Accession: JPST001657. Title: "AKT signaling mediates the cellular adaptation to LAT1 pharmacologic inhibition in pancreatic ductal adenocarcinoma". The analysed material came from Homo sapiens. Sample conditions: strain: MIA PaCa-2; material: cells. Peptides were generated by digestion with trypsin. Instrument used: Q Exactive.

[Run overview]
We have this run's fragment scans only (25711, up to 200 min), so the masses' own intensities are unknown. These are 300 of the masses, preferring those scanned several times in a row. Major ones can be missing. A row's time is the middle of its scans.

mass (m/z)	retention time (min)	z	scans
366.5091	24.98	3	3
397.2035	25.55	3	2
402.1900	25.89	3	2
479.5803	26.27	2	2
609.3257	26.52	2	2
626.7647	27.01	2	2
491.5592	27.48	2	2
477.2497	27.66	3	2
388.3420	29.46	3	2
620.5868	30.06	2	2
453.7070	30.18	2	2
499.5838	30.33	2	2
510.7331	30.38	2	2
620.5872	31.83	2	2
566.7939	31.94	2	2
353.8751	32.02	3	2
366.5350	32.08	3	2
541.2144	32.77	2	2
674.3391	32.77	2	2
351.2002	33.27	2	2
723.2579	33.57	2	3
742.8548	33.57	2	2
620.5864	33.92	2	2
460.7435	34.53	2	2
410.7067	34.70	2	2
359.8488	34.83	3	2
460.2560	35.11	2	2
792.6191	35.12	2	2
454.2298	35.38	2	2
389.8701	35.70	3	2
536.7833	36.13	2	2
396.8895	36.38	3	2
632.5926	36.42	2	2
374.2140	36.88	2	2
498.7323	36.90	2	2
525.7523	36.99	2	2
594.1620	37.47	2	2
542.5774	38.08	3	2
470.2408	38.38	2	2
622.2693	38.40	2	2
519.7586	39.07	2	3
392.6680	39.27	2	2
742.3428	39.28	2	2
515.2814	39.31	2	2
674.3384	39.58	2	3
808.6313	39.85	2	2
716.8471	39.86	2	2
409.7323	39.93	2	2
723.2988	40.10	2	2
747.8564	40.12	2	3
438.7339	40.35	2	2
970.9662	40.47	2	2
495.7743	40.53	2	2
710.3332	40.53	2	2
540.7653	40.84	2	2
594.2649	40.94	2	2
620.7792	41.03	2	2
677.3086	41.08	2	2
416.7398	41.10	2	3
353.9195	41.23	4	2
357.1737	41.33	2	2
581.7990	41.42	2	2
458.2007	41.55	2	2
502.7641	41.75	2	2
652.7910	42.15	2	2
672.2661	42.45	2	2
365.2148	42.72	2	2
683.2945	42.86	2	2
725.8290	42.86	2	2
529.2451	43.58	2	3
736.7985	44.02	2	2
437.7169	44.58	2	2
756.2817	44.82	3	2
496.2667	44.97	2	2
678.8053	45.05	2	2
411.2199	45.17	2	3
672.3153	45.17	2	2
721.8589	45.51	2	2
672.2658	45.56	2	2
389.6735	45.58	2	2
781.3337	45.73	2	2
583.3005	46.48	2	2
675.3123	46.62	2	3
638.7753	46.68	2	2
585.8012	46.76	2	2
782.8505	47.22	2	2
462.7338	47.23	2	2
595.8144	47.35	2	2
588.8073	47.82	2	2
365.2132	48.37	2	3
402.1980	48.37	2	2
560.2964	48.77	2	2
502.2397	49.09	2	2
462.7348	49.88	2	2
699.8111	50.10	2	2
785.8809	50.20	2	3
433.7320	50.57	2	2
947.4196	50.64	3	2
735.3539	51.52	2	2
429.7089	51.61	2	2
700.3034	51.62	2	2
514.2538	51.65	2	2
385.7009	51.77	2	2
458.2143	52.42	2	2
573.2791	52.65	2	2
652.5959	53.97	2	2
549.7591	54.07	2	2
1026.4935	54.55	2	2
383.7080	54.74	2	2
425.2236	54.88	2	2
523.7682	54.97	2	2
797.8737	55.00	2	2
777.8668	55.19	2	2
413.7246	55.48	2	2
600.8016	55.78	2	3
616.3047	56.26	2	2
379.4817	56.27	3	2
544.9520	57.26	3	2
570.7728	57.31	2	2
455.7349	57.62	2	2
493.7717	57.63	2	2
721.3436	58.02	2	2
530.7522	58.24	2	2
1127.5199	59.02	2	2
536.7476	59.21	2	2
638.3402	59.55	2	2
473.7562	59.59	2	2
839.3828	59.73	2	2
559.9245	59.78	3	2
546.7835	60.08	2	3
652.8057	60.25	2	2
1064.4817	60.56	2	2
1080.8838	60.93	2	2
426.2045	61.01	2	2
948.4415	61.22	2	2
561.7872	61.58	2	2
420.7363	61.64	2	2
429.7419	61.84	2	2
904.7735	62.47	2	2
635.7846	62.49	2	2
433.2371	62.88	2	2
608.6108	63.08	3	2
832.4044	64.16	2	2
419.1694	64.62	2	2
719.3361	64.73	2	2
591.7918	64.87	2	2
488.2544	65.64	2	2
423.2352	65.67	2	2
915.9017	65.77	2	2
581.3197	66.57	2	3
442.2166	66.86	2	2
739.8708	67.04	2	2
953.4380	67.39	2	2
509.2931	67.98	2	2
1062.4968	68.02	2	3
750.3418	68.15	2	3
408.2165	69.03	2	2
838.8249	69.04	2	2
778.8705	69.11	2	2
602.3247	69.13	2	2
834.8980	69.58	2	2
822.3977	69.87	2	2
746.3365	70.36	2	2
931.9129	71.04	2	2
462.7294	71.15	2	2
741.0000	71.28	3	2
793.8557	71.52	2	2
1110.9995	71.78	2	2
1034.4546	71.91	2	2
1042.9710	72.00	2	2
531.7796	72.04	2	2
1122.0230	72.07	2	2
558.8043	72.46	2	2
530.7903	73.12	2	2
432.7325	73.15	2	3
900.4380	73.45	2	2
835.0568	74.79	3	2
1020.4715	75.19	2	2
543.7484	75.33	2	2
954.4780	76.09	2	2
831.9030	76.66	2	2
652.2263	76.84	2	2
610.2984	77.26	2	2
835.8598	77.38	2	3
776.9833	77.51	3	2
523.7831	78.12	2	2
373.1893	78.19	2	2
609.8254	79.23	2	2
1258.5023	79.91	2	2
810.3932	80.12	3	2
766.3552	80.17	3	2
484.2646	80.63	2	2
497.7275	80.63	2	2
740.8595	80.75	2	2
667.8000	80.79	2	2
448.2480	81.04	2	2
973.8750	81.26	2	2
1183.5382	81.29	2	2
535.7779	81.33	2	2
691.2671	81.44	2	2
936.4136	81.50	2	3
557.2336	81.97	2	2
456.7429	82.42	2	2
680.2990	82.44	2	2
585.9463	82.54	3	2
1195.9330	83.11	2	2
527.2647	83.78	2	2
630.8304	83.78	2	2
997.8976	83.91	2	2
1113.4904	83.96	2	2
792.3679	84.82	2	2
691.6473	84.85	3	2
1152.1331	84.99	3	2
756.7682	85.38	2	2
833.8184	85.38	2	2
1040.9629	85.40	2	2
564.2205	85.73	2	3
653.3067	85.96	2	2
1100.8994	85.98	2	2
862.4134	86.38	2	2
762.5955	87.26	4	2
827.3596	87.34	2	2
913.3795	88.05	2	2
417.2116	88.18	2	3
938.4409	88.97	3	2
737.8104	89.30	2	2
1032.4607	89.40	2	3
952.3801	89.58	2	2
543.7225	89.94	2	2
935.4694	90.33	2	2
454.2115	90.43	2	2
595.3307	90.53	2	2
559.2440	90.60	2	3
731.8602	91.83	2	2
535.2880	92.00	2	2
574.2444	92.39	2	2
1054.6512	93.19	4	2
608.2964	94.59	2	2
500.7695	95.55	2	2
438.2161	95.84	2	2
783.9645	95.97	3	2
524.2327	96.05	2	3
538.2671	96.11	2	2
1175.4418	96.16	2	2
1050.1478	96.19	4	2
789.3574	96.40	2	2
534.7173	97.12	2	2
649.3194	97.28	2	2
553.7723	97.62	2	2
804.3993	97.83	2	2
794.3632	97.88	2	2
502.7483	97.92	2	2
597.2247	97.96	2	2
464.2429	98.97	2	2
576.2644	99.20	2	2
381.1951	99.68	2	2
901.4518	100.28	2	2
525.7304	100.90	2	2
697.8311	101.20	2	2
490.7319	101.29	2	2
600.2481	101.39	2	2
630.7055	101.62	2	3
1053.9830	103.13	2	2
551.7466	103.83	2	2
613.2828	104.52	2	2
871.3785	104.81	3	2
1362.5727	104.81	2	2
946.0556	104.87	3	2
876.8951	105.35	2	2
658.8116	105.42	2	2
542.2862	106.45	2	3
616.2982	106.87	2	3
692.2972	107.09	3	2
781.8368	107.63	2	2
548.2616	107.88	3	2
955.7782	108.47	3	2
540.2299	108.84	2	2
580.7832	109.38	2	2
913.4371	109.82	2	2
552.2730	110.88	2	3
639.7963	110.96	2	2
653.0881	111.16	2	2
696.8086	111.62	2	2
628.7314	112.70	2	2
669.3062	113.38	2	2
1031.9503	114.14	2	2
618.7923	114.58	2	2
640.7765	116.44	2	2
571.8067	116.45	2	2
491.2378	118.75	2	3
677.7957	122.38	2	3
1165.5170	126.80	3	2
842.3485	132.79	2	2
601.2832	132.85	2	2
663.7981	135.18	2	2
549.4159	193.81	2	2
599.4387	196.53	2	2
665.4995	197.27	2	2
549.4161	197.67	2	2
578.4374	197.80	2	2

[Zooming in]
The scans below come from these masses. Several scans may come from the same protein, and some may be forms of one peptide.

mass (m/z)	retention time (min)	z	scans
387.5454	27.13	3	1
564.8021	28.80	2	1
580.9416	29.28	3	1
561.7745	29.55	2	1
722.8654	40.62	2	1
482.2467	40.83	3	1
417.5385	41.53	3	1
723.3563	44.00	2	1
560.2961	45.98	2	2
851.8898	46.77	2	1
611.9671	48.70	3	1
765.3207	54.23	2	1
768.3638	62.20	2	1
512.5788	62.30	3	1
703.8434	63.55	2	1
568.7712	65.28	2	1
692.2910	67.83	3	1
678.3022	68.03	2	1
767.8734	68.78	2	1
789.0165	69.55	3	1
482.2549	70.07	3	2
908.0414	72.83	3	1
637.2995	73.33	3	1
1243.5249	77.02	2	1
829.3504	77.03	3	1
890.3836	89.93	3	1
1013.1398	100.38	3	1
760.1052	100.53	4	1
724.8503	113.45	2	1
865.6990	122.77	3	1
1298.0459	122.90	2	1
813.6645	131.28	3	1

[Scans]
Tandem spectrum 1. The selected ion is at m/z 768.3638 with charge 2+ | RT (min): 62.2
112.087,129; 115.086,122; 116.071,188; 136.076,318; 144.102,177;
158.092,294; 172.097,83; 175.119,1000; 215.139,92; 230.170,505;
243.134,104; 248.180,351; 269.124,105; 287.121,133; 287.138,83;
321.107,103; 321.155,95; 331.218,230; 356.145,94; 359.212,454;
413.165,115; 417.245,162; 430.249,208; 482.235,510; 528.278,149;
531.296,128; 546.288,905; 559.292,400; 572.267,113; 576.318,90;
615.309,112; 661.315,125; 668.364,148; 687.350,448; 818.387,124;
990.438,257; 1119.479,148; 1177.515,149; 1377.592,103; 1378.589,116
Peak identities: imm R-NH3 112.087, y1-NH3 158.092, y1 175.119, int EL-CO 215.139, tag ion 230.170, int EL 243.134, y2-NH3 287.138, a1 331.218, b1 359.212, y3 417.245, b2 430.249, y4-H2O 528.278, a3 531.296, y4 546.288, b3 559.292, y5 661.315, b4 687.350, b5 818.387, b7 990.438, b8 1119.479, y10 1177.515
Peptide matches:
  (tmt)-EAEQMGN(deam)ELER, 0.99
Source protein: Nuclear mitotic apparatus protein 1 (NUMA1, Q14980)

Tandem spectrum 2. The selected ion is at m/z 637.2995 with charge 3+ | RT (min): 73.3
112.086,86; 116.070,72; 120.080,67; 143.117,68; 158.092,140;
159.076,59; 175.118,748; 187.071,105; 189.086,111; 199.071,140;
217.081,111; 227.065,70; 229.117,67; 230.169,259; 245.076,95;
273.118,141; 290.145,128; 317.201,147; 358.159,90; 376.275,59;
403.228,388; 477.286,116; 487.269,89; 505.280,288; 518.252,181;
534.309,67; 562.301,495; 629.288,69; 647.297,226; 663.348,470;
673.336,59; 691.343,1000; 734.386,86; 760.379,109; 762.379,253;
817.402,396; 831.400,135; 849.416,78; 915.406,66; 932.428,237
Peak identities: imm R-NH3 112.086, y1-NH3 158.092, int TG 159.076, y1 175.118, int GE 187.071, int ST 189.086, int SE-H2O 199.071, int SE 217.081, int EN(deam)-H2O 227.065, int DI 229.117, tag ion 230.169, int EN(deam) 245.076, y2-NH3 273.118, y2 290.145, b1 317.201, int LED 358.159, y3 403.228, a3 477.286, b3-H2O 487.269, b3 505.280, y4 518.252, a4 534.309, b4 562.301, y5-H2O 629.288, y5 647.297, a5 663.348, b5-H2O 673.336, b5 691.343, a6 734.386, y6 760.379, b6 762.379, y7 817.402, b7-H2O 831.400, b7 849.416, y8-NH3 915.406, y8 932.428
Peptide matches:
  (tmt)-SSTGEASEN(deam)GLEDIDR, 0.99
Source protein: Ribosome quality control complex subunit TCF25 (TCF25, Q9BQ70)

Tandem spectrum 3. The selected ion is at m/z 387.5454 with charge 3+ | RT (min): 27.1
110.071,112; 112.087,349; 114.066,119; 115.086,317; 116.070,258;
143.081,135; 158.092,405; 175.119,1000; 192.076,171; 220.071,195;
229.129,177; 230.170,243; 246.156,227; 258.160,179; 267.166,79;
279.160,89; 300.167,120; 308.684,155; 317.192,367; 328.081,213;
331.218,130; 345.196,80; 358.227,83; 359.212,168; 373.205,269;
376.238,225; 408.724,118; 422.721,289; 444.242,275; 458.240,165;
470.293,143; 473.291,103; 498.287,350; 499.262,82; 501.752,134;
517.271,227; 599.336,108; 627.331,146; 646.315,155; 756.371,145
Peak identities: imm R-NH3 112.087, int AA-CO 115.086, int AA 143.081, y1-NH3 158.092, y1 175.119, y2-NH3 229.129, tag ion 230.170, y2 246.156, b2^2 258.160, y3-NH3 300.167, y3 317.192, a1 331.218, b1 359.212, b5^2 422.721, b6^2 458.240, b2-NH3 498.287, y5-H2O 499.262, y5 517.271, b3-NH3 627.331, y6 646.315, b4-NH3 756.371
Peptide matches:
  (tmt)-EREEAAAR, 0.99
Source protein: Bromodomain adjacent to zinc finger domain protein 1A (BAZ1A, Q9NRL2)

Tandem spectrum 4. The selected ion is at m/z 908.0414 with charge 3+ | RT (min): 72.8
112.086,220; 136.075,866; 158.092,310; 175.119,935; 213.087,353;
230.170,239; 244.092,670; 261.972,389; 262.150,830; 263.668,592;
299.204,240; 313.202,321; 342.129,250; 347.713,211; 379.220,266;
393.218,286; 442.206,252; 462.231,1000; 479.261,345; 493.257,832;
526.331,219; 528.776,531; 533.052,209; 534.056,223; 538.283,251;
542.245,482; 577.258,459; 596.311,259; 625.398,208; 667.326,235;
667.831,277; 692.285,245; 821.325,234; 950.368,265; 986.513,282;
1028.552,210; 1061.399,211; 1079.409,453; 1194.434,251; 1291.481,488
Peak identities: imm R-NH3 112.086, imm Y 136.075, y1-NH3 158.092, y1 175.119, int PD 213.087, tag ion 230.170, y2 262.150, b3-H3PO4^2 263.668, b4-H3PO4^2 313.202, int PDE 342.129, b5-H3PO4^2 393.218, b5^2 442.206, y4 462.231, b7-H3PO4^2 493.257, b3-H3PO4 526.331, b8-H3PO4^2 528.776, b7^2 542.245, y5 577.258, a3 596.311, b4-H3PO4 625.398, b10-H3PO4^2 667.326, b10-H3PO4^2 iso1 667.831, y6 692.285, y7 821.325, y8 950.368, y9-H2O 1061.399, y9 1079.409, y10 1194.434, y11 1291.481
Peptide matches:
  (tmt)-RAS(ph)VC(cam)AEAYNPDEEEDDAESR, 0.99
Source protein: cAMP-dependent protein kinase type II-beta regulatory subunit (PRKAR2B, P31323)

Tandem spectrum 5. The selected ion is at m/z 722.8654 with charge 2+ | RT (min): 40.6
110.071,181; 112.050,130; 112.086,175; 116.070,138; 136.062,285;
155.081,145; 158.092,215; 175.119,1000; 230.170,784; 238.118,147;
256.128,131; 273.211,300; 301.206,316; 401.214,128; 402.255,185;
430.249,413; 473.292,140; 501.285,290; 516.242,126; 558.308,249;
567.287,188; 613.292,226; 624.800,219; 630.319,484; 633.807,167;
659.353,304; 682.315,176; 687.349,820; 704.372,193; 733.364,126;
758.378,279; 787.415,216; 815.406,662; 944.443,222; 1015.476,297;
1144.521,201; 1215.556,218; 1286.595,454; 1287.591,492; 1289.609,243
Peak identities: imm R-NH3 112.086, int PG 155.081, y1-NH3 158.092, y1 175.119, tag ion 230.170, int PGT-H2O 238.118, int PGT 256.128, a1 273.211, b1 301.206, a2 402.255, b2 430.249, a3 473.292, b3 501.285, y5-NH3 516.242, b4 558.308, y6-NH3 613.292, y6 630.319, a5 659.353, b5 687.349, y7 758.378, a6 787.415, b6 815.406, y9 944.443, y10 1015.476, y11 1144.521
Peptide matches:
  (tmt)-AEAGEQPGTAER, 0.99
Source protein: Ribosomal RNA processing protein 1 homolog A (RRP1, P56182)

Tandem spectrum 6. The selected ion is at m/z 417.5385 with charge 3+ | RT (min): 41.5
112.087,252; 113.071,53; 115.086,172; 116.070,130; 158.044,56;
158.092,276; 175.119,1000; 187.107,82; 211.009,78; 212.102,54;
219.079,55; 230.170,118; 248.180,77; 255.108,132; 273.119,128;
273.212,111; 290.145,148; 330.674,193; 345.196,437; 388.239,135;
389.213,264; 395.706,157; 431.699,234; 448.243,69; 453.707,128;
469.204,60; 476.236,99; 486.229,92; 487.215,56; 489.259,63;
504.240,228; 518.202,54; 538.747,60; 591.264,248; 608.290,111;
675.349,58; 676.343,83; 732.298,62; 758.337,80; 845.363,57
Peak identities: imm R-NH3 112.087, y1-NH3 158.092, y1 175.119, tag ion 230.170, y2-NH3 273.119, y2 290.145, y5^2 330.674, b1 345.196, y3 389.213, b5^2 431.699, a2 448.243, y7^2 453.707, b2 476.236, y4-H2O 486.229, y4-NH3 487.215, y4 504.240, int MDRD 518.202, b7^2 538.747, b3 591.264, y6-NH3 758.337, b5-NH3 845.363
Peptide matches:
  (tmt)-DMDRDVDR, 0.99
Source protein: YLP motif-containing protein 1 (YLPM1, P49750)

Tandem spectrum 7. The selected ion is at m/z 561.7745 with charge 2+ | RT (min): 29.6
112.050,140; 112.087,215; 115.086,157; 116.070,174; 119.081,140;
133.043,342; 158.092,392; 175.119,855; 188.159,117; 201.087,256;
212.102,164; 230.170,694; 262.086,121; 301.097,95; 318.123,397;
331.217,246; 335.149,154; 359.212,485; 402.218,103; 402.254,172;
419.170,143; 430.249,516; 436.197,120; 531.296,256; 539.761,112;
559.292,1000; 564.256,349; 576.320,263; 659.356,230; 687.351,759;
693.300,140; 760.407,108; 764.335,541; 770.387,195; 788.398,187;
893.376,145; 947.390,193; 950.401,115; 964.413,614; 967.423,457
Peak identities: imm R-NH3 112.087, imm C(cam) 133.043, y1-NH3 158.092, y1 175.119, int AE 201.087, tag ion 230.170, int TC(cam) 262.086, y2-NH3 318.123, a1 331.217, y2 335.149, b1 359.212, a2 402.254, y3-NH3 419.170, b2 430.249, y3 436.197, a3 531.296, b3 559.292, y4 564.256, a4 659.356, b4 687.351, y5 693.300, a5 760.407, y6 764.335, b5-H2O 770.387, b5 788.398
Peptide matches:
  (tmt)-EAEQTC(cam)R, 0.99
Source protein: Nuclear mitotic apparatus protein 1 (NUMA1, Q14980)

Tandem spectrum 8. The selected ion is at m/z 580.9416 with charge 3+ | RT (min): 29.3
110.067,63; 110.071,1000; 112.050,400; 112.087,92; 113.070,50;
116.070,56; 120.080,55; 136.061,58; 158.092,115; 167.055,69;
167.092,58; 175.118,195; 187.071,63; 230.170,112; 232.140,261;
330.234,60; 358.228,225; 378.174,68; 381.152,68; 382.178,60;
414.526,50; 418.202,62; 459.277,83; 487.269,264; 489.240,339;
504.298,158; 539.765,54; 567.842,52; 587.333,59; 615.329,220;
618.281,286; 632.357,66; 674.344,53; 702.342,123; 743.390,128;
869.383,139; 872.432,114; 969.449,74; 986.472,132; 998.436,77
Peak identities: imm H 110.071, imm R-NH3 112.087, y1-NH3 158.092, y1 175.118, int EG 187.071, tag ion 230.170, y2 232.140, a1 330.234, b1 358.228, y7^2 378.174, int EGGH 381.152, y4 418.202, a2 459.277, b2 487.269, y5 489.240, a3 587.333, b3 615.329, y6 618.281, b4 743.390, y9 869.383, b5 872.432, b7-NH3 969.449, b7 986.472, y10 998.436
Peptide matches:
  (tmt)-QEQQEGGHEAGEGR, 0.99
Source protein: F-box only protein 31 (FBXO31, Q5XUX0)

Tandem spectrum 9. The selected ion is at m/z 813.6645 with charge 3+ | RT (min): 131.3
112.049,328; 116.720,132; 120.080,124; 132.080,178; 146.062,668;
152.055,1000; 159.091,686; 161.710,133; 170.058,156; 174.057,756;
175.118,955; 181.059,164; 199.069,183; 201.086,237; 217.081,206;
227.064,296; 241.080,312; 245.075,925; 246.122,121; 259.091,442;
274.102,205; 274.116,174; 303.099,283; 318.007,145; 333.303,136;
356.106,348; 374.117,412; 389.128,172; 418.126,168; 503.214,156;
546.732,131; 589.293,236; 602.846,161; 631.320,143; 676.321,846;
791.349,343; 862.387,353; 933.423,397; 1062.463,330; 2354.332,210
Peak identities: a1 146.062, imm W 159.091, b1 174.057, y1 175.118, int ES-H2O 199.069, int AE 201.086, int ES 217.081, int ED-H2O 227.064, int EE-H2O 241.080, int ED 245.075, int SW-CO 246.122, int EE 259.091, int ADS 274.102, int SW 274.116, b2 303.099, int EDE-H2O 356.106, int EDE 374.117, int DSGE 389.128, b3 418.126, y5 589.293, y6 676.321, y7 791.349, y8 862.387, y9 933.423, y10 1062.463
Peptide matches:
  (ac)-MEDEEVAESWEEAADSGEIDR, 0.99
Source protein: SUZ RNA-binding domain-containing (SZRD1, Q7Z422)

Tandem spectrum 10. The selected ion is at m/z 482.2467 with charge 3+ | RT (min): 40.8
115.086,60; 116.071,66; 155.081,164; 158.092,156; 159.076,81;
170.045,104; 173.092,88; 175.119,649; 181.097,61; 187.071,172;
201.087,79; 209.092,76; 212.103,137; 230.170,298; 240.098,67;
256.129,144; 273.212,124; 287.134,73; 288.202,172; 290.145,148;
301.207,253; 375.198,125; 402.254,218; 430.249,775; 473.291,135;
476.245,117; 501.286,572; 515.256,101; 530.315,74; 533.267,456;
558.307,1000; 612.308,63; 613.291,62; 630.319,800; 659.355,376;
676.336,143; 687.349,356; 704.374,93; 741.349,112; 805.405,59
The same neutral mass as scan 5, in a different charge state and at about the same time. Recurring here: scan 5's b1, b2, b3, b4, b5, y1 and y6.
Peak identities: int PG 155.081, y1-NH3 158.092, int GT 159.076, int TA 173.092, y1 175.119, int GE 187.071, int EA 201.087, tag ion 230.170, int PGT 256.129, a1 273.212, y2-NH3 287.134, b1 301.207, y3 375.198, a2 402.254, b2 430.249, a3 473.291, y4 476.245, b3 501.286, y5-H2O 515.256, a4 530.315, y5 533.267, b4 558.307, y6-H2O 612.308, y6-NH3 613.291, y6 630.319, a5 659.355, b5 687.349, y7-NH3 741.349
Peptide matches:
  (tmt)-AEAGEQPGTAER, 0.99
Source protein: Ribosomal RNA processing protein 1 homolog A (RRP1, P56182)

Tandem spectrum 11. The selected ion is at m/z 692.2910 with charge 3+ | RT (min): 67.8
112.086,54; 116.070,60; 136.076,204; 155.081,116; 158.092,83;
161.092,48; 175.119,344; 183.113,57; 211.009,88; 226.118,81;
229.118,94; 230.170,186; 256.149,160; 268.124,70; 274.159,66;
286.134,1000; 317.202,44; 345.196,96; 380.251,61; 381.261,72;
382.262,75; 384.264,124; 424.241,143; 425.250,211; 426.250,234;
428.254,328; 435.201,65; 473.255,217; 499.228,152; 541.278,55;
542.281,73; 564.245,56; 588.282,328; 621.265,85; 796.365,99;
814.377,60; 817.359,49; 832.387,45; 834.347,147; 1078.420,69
Peak identities: imm R-NH3 112.086, imm Y 136.076, y1-NH3 158.092, y1 175.119, tag ion 230.170, a1 317.202, b1 345.196, y3 435.201, b2 473.255, y7^2 499.228, y4 564.245, b3 588.282, y9^2 621.265, y6-NH3 817.359, b5 834.347, b7 1078.420
Peptide matches:
  (tmt)-DQDMDEDYNREMER, 0.99
Source protein: YLP motif-containing protein 1 (YLPM1, P49750)

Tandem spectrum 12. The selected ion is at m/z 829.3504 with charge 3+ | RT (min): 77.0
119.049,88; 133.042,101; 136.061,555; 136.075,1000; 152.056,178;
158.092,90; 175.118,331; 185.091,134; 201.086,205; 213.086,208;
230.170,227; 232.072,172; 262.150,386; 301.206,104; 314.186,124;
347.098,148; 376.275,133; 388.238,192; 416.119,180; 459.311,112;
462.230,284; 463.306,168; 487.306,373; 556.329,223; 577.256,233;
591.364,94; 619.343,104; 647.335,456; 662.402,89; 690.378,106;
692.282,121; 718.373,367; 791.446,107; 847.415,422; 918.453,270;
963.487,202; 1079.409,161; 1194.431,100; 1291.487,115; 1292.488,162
Against scan 4, the neutral mass is about 236.07 Da lighter. The peaks in common include scan 4's y1, y2, y4, y5, y6, y9, y10 and y11.
Peak identities: imm C(cam) 133.042, imm Y 136.075, y1-NH3 158.092, y1 175.118, int PD-CO 185.091, int AE 201.086, int PD 213.086, tag ion 230.170, int C(cam)A 232.072, y2 262.150, b1 301.206, b2 388.238, a3 459.311, y4 462.230, b3 487.306, y5 577.256, a4 619.343, b4 647.335, a5 690.378, y6 692.282, b5 718.373, b6 847.415, b7 918.453, y9 1079.409, y10 1194.431, y11 1291.487, y11 iso1 1292.488
Peptide matches:
  (tmt)-ASVC(cam)AEAYNPDEEEDDAESR, 0.99
Source protein: cAMP-dependent protein kinase type II-beta regulatory subunit (PRKAR2B, P31323)

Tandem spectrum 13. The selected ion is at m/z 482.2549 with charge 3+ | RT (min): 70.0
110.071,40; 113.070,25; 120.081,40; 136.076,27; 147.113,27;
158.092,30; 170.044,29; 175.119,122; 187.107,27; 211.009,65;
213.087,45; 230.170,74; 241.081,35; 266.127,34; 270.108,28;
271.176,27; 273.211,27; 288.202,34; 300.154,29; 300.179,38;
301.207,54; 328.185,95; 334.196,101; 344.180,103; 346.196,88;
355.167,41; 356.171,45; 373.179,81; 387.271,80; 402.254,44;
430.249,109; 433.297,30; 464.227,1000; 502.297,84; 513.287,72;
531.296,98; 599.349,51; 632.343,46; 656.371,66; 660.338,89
Peak identities: y1-NH3 158.092, y1 175.119, tag ion 230.170, int GPD 270.108, y2-NH3 271.176, a1 273.211, y2 288.202, y5^2 300.179, b1 301.207, int DVL 328.185, y3 387.271, a2 402.254, b2 430.249, y4 502.297, b3-H2O 513.287, b3 531.296, y5 599.349, a4 632.343, y6 656.371, b4 660.338
Peptide matches:
  (tmt)-AETEEGPDVLR, 0.99
Source protein: Protein transport protein Sec23A (SEC23A, Q15436)

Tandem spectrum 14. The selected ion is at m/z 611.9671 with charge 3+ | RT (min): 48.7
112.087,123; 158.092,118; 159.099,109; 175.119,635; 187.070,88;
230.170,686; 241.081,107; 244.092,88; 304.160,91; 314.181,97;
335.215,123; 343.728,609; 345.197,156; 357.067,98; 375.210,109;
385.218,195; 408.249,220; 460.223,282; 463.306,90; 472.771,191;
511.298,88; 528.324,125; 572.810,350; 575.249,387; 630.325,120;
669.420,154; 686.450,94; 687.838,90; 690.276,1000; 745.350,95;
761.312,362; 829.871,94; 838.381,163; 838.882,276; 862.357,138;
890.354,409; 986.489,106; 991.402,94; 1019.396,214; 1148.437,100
Peak identities: imm R-NH3 112.087, y1-NH3 158.092, y1 175.119, int DA 187.070, tag ion 230.170, y4-NH3^2 335.215, y4^2 343.728, b1 345.197, y5^2 408.249, b2 460.223, y6^2 472.771, y8^2 572.810, b3 575.249, y9^2 630.325, y4-NH3 669.420, y4 686.450, y10^2 687.838, b4 690.276, y11^2 745.350, b5 761.312, a6 862.357, b6 890.354, a7 991.402, b7 1019.396, b8 1148.437
Peptide matches:
  (tmt)-DDDDAEEEGPK(tmt)R, 0.99
Source protein: Ribosome quality control complex subunit TCF25 (TCF25, Q9BQ70)

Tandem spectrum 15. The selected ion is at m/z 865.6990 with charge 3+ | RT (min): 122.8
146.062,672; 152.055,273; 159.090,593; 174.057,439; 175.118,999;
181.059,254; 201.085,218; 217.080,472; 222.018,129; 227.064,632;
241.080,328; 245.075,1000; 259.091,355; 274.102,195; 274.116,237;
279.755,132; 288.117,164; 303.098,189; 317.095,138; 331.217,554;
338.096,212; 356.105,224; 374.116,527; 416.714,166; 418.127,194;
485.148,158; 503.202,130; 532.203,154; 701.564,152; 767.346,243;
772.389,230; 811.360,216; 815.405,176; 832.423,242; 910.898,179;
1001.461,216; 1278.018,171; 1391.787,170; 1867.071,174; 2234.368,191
Compared with scan 9, this peptide measures about 156.10 Da heavier. The peaks in common include scan 9's b1, b2, b3 and y1. Shifted by that mass: that scan's y6 to 832.423 (y7 here).
Peak identities: a1 146.062, imm W 159.090, b1 174.057, y1 175.118, int AE 201.085, int ES 217.080, int ED-H2O 227.064, int EE-H2O 241.080, int ED 245.075, int EE 259.091, int ADS 274.102, int SW 274.116, int AES 288.117, b2 303.098, y2 331.217, int EDE-H2O 356.105, int EDE 374.116, y7^2 416.714, b3 418.127, int ESWE 532.203, y13^2 767.346, y7 832.423, y16^2 910.898, y9-NH3 1001.461
Peptide matches:
  (ac)-MEDEEVAESWEEAADSGEIDRR, 0.90
Source protein: SUZ RNA-binding domain-containing (SZRD1, Q7Z422)

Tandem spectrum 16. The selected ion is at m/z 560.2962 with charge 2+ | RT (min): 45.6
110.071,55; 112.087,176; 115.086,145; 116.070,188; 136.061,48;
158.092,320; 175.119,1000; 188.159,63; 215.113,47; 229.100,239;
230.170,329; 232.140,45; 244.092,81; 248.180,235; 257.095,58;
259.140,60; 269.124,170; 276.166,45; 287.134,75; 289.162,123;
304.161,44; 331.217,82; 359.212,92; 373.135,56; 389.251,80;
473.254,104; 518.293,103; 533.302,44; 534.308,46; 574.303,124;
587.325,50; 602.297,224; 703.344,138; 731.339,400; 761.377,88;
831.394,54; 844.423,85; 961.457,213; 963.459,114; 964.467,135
Peak identities: imm R-NH3 112.087, y1-NH3 158.092, y1 175.119, tag ion 230.170, int NE 244.092, y2-NH3 259.140, y2 276.166, a1 331.217, b1 359.212, int NEE 373.135, y3 389.251, b2 473.254, y4 518.293, a3 574.303, b3 602.297, a4 703.344, b4 731.339, y6 761.377, b5 844.423
Peptide matches:
  (tmt)-ENEELTR, 0.90
Source protein: Transforming acidic coiled-coil-containing protein 3 (TACC3, Q9Y6A5)

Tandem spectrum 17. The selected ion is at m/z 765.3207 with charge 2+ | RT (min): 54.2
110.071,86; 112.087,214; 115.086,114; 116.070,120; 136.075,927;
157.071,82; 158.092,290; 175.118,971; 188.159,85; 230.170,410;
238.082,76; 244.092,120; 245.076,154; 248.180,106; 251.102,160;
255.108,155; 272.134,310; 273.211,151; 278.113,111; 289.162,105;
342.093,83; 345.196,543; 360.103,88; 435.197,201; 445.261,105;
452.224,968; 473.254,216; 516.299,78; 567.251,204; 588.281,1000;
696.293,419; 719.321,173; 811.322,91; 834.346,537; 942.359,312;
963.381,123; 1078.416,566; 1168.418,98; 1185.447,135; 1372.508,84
Relative to scan 11, the neutral mass is about 545.22 Da lighter. Recurring here: that scan's b1, b2, b3, b5, b7 and y1.
Peak identities: imm R-NH3 112.087, imm Y 136.075, y1-NH3 158.092, y1 175.118, tag ion 230.170, int QD 244.092, int DE 245.076, y2-NH3 272.134, int YN 278.113, y2 289.162, int DED-H2O 342.093, b1 345.196, int DED 360.103, y3-NH3 435.197, a2 445.261, y3 452.224, b2 473.254, y4 567.251, b3 588.281, y5 696.293, b4 719.321, y6 811.322, b5 834.346, y7 942.359, b6 963.381, b7 1078.416, y9-NH3 1168.418, y9 1185.447
Peptide matches:
  (tmt)-DQDMDEDYNR, 0.99
Source protein: YLP motif-containing protein 1 (YLPM1, P49750)

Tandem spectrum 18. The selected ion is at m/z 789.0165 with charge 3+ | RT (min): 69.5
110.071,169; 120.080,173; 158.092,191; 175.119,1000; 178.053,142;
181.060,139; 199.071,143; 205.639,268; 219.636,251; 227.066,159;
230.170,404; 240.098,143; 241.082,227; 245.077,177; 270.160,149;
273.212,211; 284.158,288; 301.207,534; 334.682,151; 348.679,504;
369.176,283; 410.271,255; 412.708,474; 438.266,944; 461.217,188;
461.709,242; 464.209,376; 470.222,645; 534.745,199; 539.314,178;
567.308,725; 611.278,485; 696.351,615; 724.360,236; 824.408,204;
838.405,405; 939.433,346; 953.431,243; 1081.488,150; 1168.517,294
Peak identities: imm H 110.071, imm F 120.080, y1-NH3 158.092, y1 175.119, b2^2 219.636, int DE-H2O 227.066, tag ion 230.170, int DE 245.077, a1 273.212, b3^2 284.158, b1 301.207, b4^2 348.679, a2 410.271, b5^2 412.708, b2 438.266, b6-H2O^2 461.217, b6-NH3^2 461.709, y4 464.209, b6^2 470.222, b7^2 534.745, a3 539.314, b3 567.308, y5 611.278, b4 696.351, y6 724.360, b5 824.408, y7 838.405, b6 939.433, y8 953.431, y9 1081.488, y10 1168.517
Peptide matches:
  (tmt)-AHEEQDEESQDNLFSSDR, 0.99
Source protein: Kinesin-like protein KIF14 (KIF14, Q15058)

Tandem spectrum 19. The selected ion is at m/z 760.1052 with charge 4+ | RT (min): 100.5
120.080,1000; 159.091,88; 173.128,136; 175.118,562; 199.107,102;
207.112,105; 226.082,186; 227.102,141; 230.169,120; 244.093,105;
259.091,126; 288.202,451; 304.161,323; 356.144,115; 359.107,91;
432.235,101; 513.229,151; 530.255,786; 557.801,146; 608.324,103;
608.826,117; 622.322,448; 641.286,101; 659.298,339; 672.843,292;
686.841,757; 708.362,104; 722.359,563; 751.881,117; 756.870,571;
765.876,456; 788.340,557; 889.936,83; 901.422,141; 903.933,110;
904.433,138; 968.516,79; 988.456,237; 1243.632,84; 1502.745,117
Peak identities: imm F 120.080, y1 175.118, int EP-CO 199.107, int EN-H2O 226.082, int EP 227.102, tag ion 230.169, int EN 244.093, int EE 259.091, y2 304.161, int EEP 356.144, y4-NH3 513.229, y4 530.255, b7^2 557.801, b8^2 622.322, y5-H2O 641.286, y5 659.298, b9^2 686.841, b10^2 722.359, b11-H2O^2 756.870, b11^2 765.876, y6 788.340, y7 901.422, b13^2 903.933, b13^2 iso1 904.433, b6-NH3 968.516, y8 988.456, b8 1243.632
Peptide matches:
  (tmt)-VIREEEEEEASFENESIEEPEER, 0.99
Source protein: Paraneoplastic antigen Ma2 (PNMA2, Q9UL42)

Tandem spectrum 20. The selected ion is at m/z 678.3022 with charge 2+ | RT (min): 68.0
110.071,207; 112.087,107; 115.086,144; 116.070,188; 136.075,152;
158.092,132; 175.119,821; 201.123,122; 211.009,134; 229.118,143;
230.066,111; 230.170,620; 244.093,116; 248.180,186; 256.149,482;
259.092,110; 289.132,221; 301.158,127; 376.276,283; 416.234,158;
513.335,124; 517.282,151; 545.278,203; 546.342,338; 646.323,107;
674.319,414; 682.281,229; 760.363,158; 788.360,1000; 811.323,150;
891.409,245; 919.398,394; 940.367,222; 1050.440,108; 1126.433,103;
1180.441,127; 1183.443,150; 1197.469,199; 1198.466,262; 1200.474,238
Peak identities: imm R-NH3 112.087, y1-NH3 158.092, y1 175.119, tag ion 230.170, int EN 244.093, int EE 259.092, y2-NH3 289.132, b2 416.234, a3 517.282, b3 545.278, a4 646.323, b4 674.319, y5 682.281, a5 760.363, b5 788.360, y6 811.323, a6 891.409, b6 919.398, y7 940.367, b7 1050.440
Peptide matches:
  (tmt)-GEEENMMMR, 0.99
Source protein: Probable ATP-dependent RNA helicase DDX20 (DDX20, Q9UHI6)

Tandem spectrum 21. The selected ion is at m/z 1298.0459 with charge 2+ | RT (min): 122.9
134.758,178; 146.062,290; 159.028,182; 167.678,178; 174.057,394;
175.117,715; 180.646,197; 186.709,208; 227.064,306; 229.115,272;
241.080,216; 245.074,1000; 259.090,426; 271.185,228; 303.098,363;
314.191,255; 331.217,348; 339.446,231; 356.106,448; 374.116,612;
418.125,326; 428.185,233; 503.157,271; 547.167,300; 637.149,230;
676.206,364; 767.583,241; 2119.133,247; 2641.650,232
The same neutral mass as scan 15, in a different charge state and at about the same time. Recurring here: that scan's b1, b2, b3, y1 and y2.
Peak identities: a1 146.062, b1 174.057, y1 175.117, b2 303.098, y2-NH3 314.191, y2 331.217, int EDE-H2O 356.106, int EDE 374.116, b3 418.125, int EDEE 503.157, b4 547.167, b5 676.206
Peptide matches:
  (ac)-MEDEEVAESWEEAADSGEIDRR, 0.90
Source protein: SUZ RNA-binding domain-containing (SZRD1, Q7Z422)

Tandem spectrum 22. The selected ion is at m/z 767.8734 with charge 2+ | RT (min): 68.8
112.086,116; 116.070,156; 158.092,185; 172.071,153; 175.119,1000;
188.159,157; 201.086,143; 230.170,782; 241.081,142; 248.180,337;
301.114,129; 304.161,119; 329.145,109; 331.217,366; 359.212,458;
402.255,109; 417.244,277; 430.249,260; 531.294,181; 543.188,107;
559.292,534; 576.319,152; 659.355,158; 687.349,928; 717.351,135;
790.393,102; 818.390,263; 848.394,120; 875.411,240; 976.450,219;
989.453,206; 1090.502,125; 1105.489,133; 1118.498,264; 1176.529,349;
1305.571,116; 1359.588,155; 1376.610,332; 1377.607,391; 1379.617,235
Relative to scan 1, the neutral mass is about 0.98 Da lighter. Shared peaks include that scan's b1, b2, b3, b4, b5, y1 and y3. Shifted by that mass: scan 1's b7 to 989.453, b8 to 1118.498, y10 to 1176.529.
Peak identities: imm R-NH3 112.086, y1-NH3 158.092, int GN 172.071, y1 175.119, int AE 201.086, tag ion 230.170, int GNE 301.114, y2 304.161, int AEQ 329.145, a1 331.217, b1 359.212, a2 402.255, y3 417.244, b2 430.249, a3 531.294, b3 559.292, a4 659.355, b4 687.349, y6 717.351, a5 790.393, b5 818.390, y7 848.394, b6 875.411, y8 976.450, b7 989.453, a8 1090.502, y9 1105.489, b8 1118.498, y10 1176.529
Peptide matches:
  (tmt)-EAEQMGNELER, 0.99
Source protein: Nuclear mitotic apparatus protein 1 (NUMA1, Q14980)

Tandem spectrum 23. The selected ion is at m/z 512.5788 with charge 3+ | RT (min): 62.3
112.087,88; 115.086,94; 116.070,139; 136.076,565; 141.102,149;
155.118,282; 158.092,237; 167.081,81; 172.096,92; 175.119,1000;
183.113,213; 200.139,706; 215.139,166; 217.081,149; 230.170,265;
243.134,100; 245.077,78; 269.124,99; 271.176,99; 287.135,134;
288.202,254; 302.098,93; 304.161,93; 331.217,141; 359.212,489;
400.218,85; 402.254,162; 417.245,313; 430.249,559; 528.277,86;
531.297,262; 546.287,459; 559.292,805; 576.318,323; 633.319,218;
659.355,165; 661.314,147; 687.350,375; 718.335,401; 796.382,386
The same neutral mass as scan 1, at another charge and at about the same time. Recurring here: scan 1's b1, b2, b3, b4, y1, y3, y4 and y5.
Peak identities: imm R-NH3 112.087, y1-NH3 158.092, y1 175.119, int EL-CO 215.139, int N(deam)E-CO 217.081, tag ion 230.170, int EL 243.134, int N(deam)E 245.077, y2-NH3 287.135, int GN(deam)E 302.098, y2 304.161, a1 331.217, b1 359.212, y3-NH3 400.218, a2 402.254, y3 417.245, b2 430.249, y4-H2O 528.277, a3 531.297, y4 546.287, b3 559.292, a4 659.355, y5 661.314, b4 687.350, y6 718.335
Peptide matches:
  (tmt)-EAEQMGN(deam)ELER, 0.99
Source protein: Nuclear mitotic apparatus protein 1 (NUMA1, Q14980)

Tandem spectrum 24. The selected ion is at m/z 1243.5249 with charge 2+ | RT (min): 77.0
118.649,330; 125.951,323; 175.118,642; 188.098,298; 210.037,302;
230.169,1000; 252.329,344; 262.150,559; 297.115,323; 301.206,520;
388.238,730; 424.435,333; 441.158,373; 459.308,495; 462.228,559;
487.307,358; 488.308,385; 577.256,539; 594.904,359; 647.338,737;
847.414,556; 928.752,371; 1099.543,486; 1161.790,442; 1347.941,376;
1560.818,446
Same neutral mass as scan 12, in a different charge state and at about the same time. Recurring here: scan 12's b2, b3, b4, b6, y1, y2, y4 and y5.
Peak identities: y1 175.118, tag ion 230.169, y2 262.150, b1 301.206, b2 388.238, a3 459.308, y4 462.228, b3 487.307, y5 577.256, b4 647.338, b6 847.414
Peptide matches:
  (tmt)-ASVC(cam)AEAYNPDEEEDDAESR, 0.90
Source protein: cAMP-dependent protein kinase type II-beta regulatory subunit (PRKAR2B, P31323)

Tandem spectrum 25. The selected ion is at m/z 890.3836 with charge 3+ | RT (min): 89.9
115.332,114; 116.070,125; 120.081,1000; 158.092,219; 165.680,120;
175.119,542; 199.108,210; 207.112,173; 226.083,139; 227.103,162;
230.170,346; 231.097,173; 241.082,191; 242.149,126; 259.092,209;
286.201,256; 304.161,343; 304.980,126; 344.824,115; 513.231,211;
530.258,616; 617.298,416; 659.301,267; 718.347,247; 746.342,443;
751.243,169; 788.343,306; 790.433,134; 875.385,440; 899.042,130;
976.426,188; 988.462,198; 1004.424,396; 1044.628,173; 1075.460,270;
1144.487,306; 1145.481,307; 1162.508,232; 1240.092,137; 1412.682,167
Relative to scan 19, the neutral mass is about 368.26 Da lighter. Recurring here: that scan's y1, y2, y4, y5, y6 and y8. Shifted by that mass: that scan's b8 to 875.385 (b5 here).
Peak identities: imm F 120.081, y1-NH3 158.092, y1 175.119, int EP-CO 199.108, int EP 227.103, tag ion 230.170, int EE-CO 231.097, int EE-H2O 241.082, int EE 259.092, y2 304.161, y4-NH3 513.231, y4 530.258, b3 617.298, y5 659.301, a4 718.347, b4 746.342, y6 788.343, b5 875.385, a6 976.426, y8 988.462, b6 1004.424, b7 1075.460, b8-H2O 1144.487, b8-H2O iso1 1145.481, b8 1162.508
Peptide matches:
  (tmt)-EEEEEEASFENESIEEPEER, 0.99
Source protein: Paraneoplastic antigen Ma2 (PNMA2, Q9UL42)

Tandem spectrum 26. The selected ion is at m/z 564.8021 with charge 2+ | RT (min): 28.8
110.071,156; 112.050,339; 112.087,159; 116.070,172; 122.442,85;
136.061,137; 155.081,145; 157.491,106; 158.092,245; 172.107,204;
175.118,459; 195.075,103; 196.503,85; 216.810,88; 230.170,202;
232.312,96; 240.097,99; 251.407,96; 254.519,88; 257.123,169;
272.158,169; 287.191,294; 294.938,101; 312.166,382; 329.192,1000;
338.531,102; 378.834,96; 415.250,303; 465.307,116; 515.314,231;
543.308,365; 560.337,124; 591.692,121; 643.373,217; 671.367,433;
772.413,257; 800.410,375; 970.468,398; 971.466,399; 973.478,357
Peak identities: imm R-NH3 112.087, int PG 155.081, y1-NH3 158.092, y1 175.118, tag ion 230.170, int QQ 257.123, b1 287.191, y3-NH3 312.166, y3 329.192, b2 415.250, a3 515.314, b3 543.308, a4 643.373, b4 671.367, a5 772.413, b5 800.410
Peptide matches:
  (tmt)-GQQQEPGR, 0.80
  none of these, 0.20
Source protein: Bromodomain adjacent to zinc finger domain protein 1A (BAZ1A, Q9NRL2), if the peptide is right

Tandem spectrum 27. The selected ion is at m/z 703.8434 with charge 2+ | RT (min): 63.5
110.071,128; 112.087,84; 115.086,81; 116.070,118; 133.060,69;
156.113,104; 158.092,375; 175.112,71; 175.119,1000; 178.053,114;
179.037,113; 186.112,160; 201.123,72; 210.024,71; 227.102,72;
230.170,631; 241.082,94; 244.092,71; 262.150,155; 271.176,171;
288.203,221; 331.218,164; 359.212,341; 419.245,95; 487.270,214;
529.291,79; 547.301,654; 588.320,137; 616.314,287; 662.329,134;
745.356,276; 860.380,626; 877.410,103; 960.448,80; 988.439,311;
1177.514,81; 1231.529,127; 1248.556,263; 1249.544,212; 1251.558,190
Peak identities: imm R-NH3 112.087, y1-NH3 158.092, y1 175.119, tag ion 230.170, int DQ 244.092, y2-NH3 271.176, y2 288.203, a1 331.218, b1 359.212, y3 419.245, b2 487.270, y4-H2O 529.291, y4 547.301, a3 588.320, b3 616.314, y5 662.329, b4 745.356, b5 860.380, a6 960.448, b6 988.439
Peptide matches:
  (tmt)-EQEEDQMLR, 0.99
Source protein: MICAL-like protein 2 (MICALL2, Q8IY33)

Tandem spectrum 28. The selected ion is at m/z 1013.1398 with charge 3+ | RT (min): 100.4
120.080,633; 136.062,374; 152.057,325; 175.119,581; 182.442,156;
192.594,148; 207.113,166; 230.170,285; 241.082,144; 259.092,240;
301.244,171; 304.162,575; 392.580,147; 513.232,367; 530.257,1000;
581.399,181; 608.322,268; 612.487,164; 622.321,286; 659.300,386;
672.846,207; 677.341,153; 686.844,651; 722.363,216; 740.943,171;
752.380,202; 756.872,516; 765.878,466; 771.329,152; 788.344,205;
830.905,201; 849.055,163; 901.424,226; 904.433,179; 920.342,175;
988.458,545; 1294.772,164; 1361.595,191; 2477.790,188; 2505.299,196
Same neutral mass as scan 19, at another charge and at about the same time. Shared peaks include scan 19's b11^2, y1, y2, y4, y5, y6, y7 and y8.
Peak identities: imm F 120.080, y1 175.119, tag ion 230.170, int EE-H2O 241.082, int EE 259.092, a1 301.244, y2 304.162, y4-NH3 513.232, y4 530.257, b3-NH3 581.399, b8^2 622.321, y5 659.300, b9^2 686.844, b10^2 722.363, b11-H2O^2 756.872, b11^2 765.878, y6 788.344, b12-NH3^2 830.905, y7 901.424, y8 988.458
Peptide matches:
  (tmt)-VIREEEEEEASFENESIEEPEER, 0.99
Source protein: Paraneoplastic antigen Ma2 (PNMA2, Q9UL42)

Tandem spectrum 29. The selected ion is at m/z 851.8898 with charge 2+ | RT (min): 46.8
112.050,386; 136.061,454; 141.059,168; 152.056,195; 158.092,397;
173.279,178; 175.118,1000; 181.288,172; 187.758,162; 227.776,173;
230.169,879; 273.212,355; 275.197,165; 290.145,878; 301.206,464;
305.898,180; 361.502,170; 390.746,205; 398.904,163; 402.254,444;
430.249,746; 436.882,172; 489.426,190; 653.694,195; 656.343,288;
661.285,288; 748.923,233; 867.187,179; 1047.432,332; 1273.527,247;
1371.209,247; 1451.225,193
Peak identities: y1-NH3 158.092, y1 175.118, tag ion 230.169, a1 273.212, y2 290.145, b1 301.206, a2 402.254, b2 430.249, b4 656.343, y6 661.285, y10 1047.432, y12 1273.527
Peptide matches:
  (tmt)-AEPEAGEEQAGDDR, 0.90
Source protein: Ribosomal RNA processing protein 1 homolog A (RRP1, P56182)

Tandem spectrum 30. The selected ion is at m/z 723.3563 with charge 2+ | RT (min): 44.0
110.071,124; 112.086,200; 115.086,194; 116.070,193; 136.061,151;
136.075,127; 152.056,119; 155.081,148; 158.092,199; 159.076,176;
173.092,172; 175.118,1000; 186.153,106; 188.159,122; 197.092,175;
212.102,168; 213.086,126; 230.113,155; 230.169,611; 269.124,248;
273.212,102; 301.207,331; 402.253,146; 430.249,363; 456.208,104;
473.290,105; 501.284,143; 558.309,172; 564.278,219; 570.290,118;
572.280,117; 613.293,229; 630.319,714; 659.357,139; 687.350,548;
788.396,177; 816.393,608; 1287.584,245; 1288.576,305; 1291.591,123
Compared with scan 10, the neutral mass is about 0.98 Da heavier. Recurring here: scan 10's b1, b2, b3, b4, b5, y1 and y6.
Peak identities: imm R-NH3 112.086, int PG 155.081, y1-NH3 158.092, int GT 159.076, int TA 173.092, y1 175.118, int GTA-H2O 212.102, int GTA 230.113, tag ion 230.169, a1 273.212, b1 301.207, a2 402.253, b2 430.249, int PGTAE 456.208, a3 473.290, b3 501.284, b4 558.309, y6-NH3 613.293, y6 630.319, a5 659.357, b5 687.350, a6 788.396, b6 816.393
Peptide matches:
  (tmt)-AEAGEQ(deam)PGTAER, 0.99
Source protein: Ribosomal RNA processing protein 1 homolog A (RRP1, P56182)

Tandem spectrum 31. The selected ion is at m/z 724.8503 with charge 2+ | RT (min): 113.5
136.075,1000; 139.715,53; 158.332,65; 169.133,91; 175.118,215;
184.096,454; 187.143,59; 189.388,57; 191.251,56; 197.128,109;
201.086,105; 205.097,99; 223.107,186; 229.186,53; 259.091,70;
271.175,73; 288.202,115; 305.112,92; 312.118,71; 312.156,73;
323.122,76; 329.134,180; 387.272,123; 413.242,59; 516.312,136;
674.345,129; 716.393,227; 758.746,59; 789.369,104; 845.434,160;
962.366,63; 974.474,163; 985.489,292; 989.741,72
Peak identities: none made
Peptide matches: no reliable match

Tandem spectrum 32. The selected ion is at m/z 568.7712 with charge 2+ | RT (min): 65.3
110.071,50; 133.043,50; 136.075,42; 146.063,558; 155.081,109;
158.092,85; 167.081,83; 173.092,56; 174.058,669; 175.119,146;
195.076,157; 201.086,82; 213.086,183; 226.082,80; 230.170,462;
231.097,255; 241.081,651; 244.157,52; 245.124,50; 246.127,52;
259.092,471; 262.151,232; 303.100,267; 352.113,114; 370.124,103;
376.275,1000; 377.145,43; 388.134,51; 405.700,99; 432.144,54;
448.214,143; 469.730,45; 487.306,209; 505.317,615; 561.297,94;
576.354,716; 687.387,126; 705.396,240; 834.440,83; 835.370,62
Peak identities: a1 146.063, int EA-CO 173.092, b1 174.058, int EA 201.086, tag ion 230.170, int EE-CO 231.097, int EE-H2O 241.081, int EE 259.092, b2 303.100, int EEE-H2O 370.124, y1 376.275, int EEE 388.134, b3 432.144, y2-H2O 487.306, y2 505.317, y3 576.354, y4-H2O 687.387, y4 705.396, y5 834.440
Peptide matches:
  (ac)-MEEEAEK(tmt), 0.40
  (ac)-MEEEEAK(tmt), 0.35
  none of these, 0.25
The order of two neighbouring residues is in doubt.

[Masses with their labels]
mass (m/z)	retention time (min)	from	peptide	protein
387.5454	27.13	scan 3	(tmt)-EREEAAAR	BAZ1A
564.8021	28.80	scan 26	(tmt)-GQQQEPGR (uncertain)	BAZ1A, if the peptide is right
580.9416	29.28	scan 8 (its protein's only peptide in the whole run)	(tmt)-QEQQEGGHEAGEGR	FBXO31 (rests on one peptide)
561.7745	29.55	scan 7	(tmt)-EAEQTC(cam)R	NUMA1
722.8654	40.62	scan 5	(tmt)-AEAGEQPGTAER	RRP1
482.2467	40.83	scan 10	(tmt)-AEAGEQPGTAER	RRP1
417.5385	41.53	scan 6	(tmt)-DMDRDVDR	YLPM1
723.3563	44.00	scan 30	(tmt)-AEAGEQ(deam)PGTAER	RRP1
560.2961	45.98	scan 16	(tmt)-ENEELTR	TACC3
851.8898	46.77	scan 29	(tmt)-AEPEAGEEQAGDDR	RRP1
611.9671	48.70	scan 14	(tmt)-DDDDAEEEGPK(tmt)R	TCF25
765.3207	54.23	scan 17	(tmt)-DQDMDEDYNR	YLPM1
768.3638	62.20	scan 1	(tmt)-EAEQMGN(deam)ELER	NUMA1
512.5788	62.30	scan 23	(tmt)-EAEQMGN(deam)ELER	NUMA1
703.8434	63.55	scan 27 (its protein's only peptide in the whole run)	(tmt)-EQEEDQMLR	MICALL2 (rests on one peptide)
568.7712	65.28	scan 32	(ac)-MEEEAEK(tmt) (only a guess)	-
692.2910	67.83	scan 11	(tmt)-DQDMDEDYNREMER	YLPM1
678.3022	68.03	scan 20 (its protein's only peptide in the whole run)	(tmt)-GEEENMMMR	DDX20 (rests on one peptide)
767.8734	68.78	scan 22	(tmt)-EAEQMGNELER	NUMA1
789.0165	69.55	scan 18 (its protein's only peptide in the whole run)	(tmt)-AHEEQDEESQDNLFSSDR	KIF14 (rests on one peptide)
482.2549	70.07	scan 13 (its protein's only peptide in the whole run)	(tmt)-AETEEGPDVLR	SEC23A (rests on one peptide)
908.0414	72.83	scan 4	(tmt)-RAS(ph)VC(cam)AEAYNPDEEEDDAESR	PRKAR2B
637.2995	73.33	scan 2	(tmt)-SSTGEASEN(deam)GLEDIDR	TCF25
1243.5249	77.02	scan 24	(tmt)-ASVC(cam)AEAYNPDEEEDDAESR	PRKAR2B
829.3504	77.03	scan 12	(tmt)-ASVC(cam)AEAYNPDEEEDDAESR	PRKAR2B
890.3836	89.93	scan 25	(tmt)-EEEEEEASFENESIEEPEER	PNMA2
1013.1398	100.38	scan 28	(tmt)-VIREEEEEEASFENESIEEPEER	PNMA2
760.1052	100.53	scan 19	(tmt)-VIREEEEEEASFENESIEEPEER	PNMA2
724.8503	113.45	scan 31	unlabelled	-
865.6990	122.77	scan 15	(ac)-MEDEEVAESWEEAADSGEIDRR	SZRD1
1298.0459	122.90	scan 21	(ac)-MEDEEVAESWEEAADSGEIDRR	SZRD1
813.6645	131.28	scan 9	(ac)-MEDEEVAESWEEAADSGEIDR	SZRD1

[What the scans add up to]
- Scans 1, 7, 22 and 23: 2 peptides of Nuclear mitotic apparatus protein 1 (NUMA1, Q14980). These scans cover residues 973-983 and 1668-1674 of its 2115 residues.
- Scans 2 and 14: 2 peptides of Ribosome quality control complex subunit TCF25 (TCF25, Q9BQ70). These scans cover residues 30-41 and 137-152 of its 676 residues.
- Scans 4, 12 and 24: 2 peptides of cAMP-dependent protein kinase type II-beta regulatory subunit (PRKAR2B, P31323). These scans cover residues 112-132 of its 418 residues.
- Scans 5, 10, 29 and 30: 2 peptides of Ribosomal RNA processing protein 1 homolog A (RRP1, P56182). These scans cover residues 276-289 and 404-415 of its 461 residues.
- Scans 6, 11 and 17: 3 peptides of YLP motif-containing protein 1 (YLPM1, P49750). These scans cover residues 1271-1292 of its 2146 residues.
- Scans 9, 15 and 21: 2 peptides of SUZ RNA-binding domain-containing (SZRD1, Q7Z422). These scans cover residues 1-22 of its 152 residues.
- Scans 19, 25 and 28: 2 peptides of Paraneoplastic antigen Ma2 (PNMA2, Q9UL42). These scans cover residues 330-352 of its 364 residues.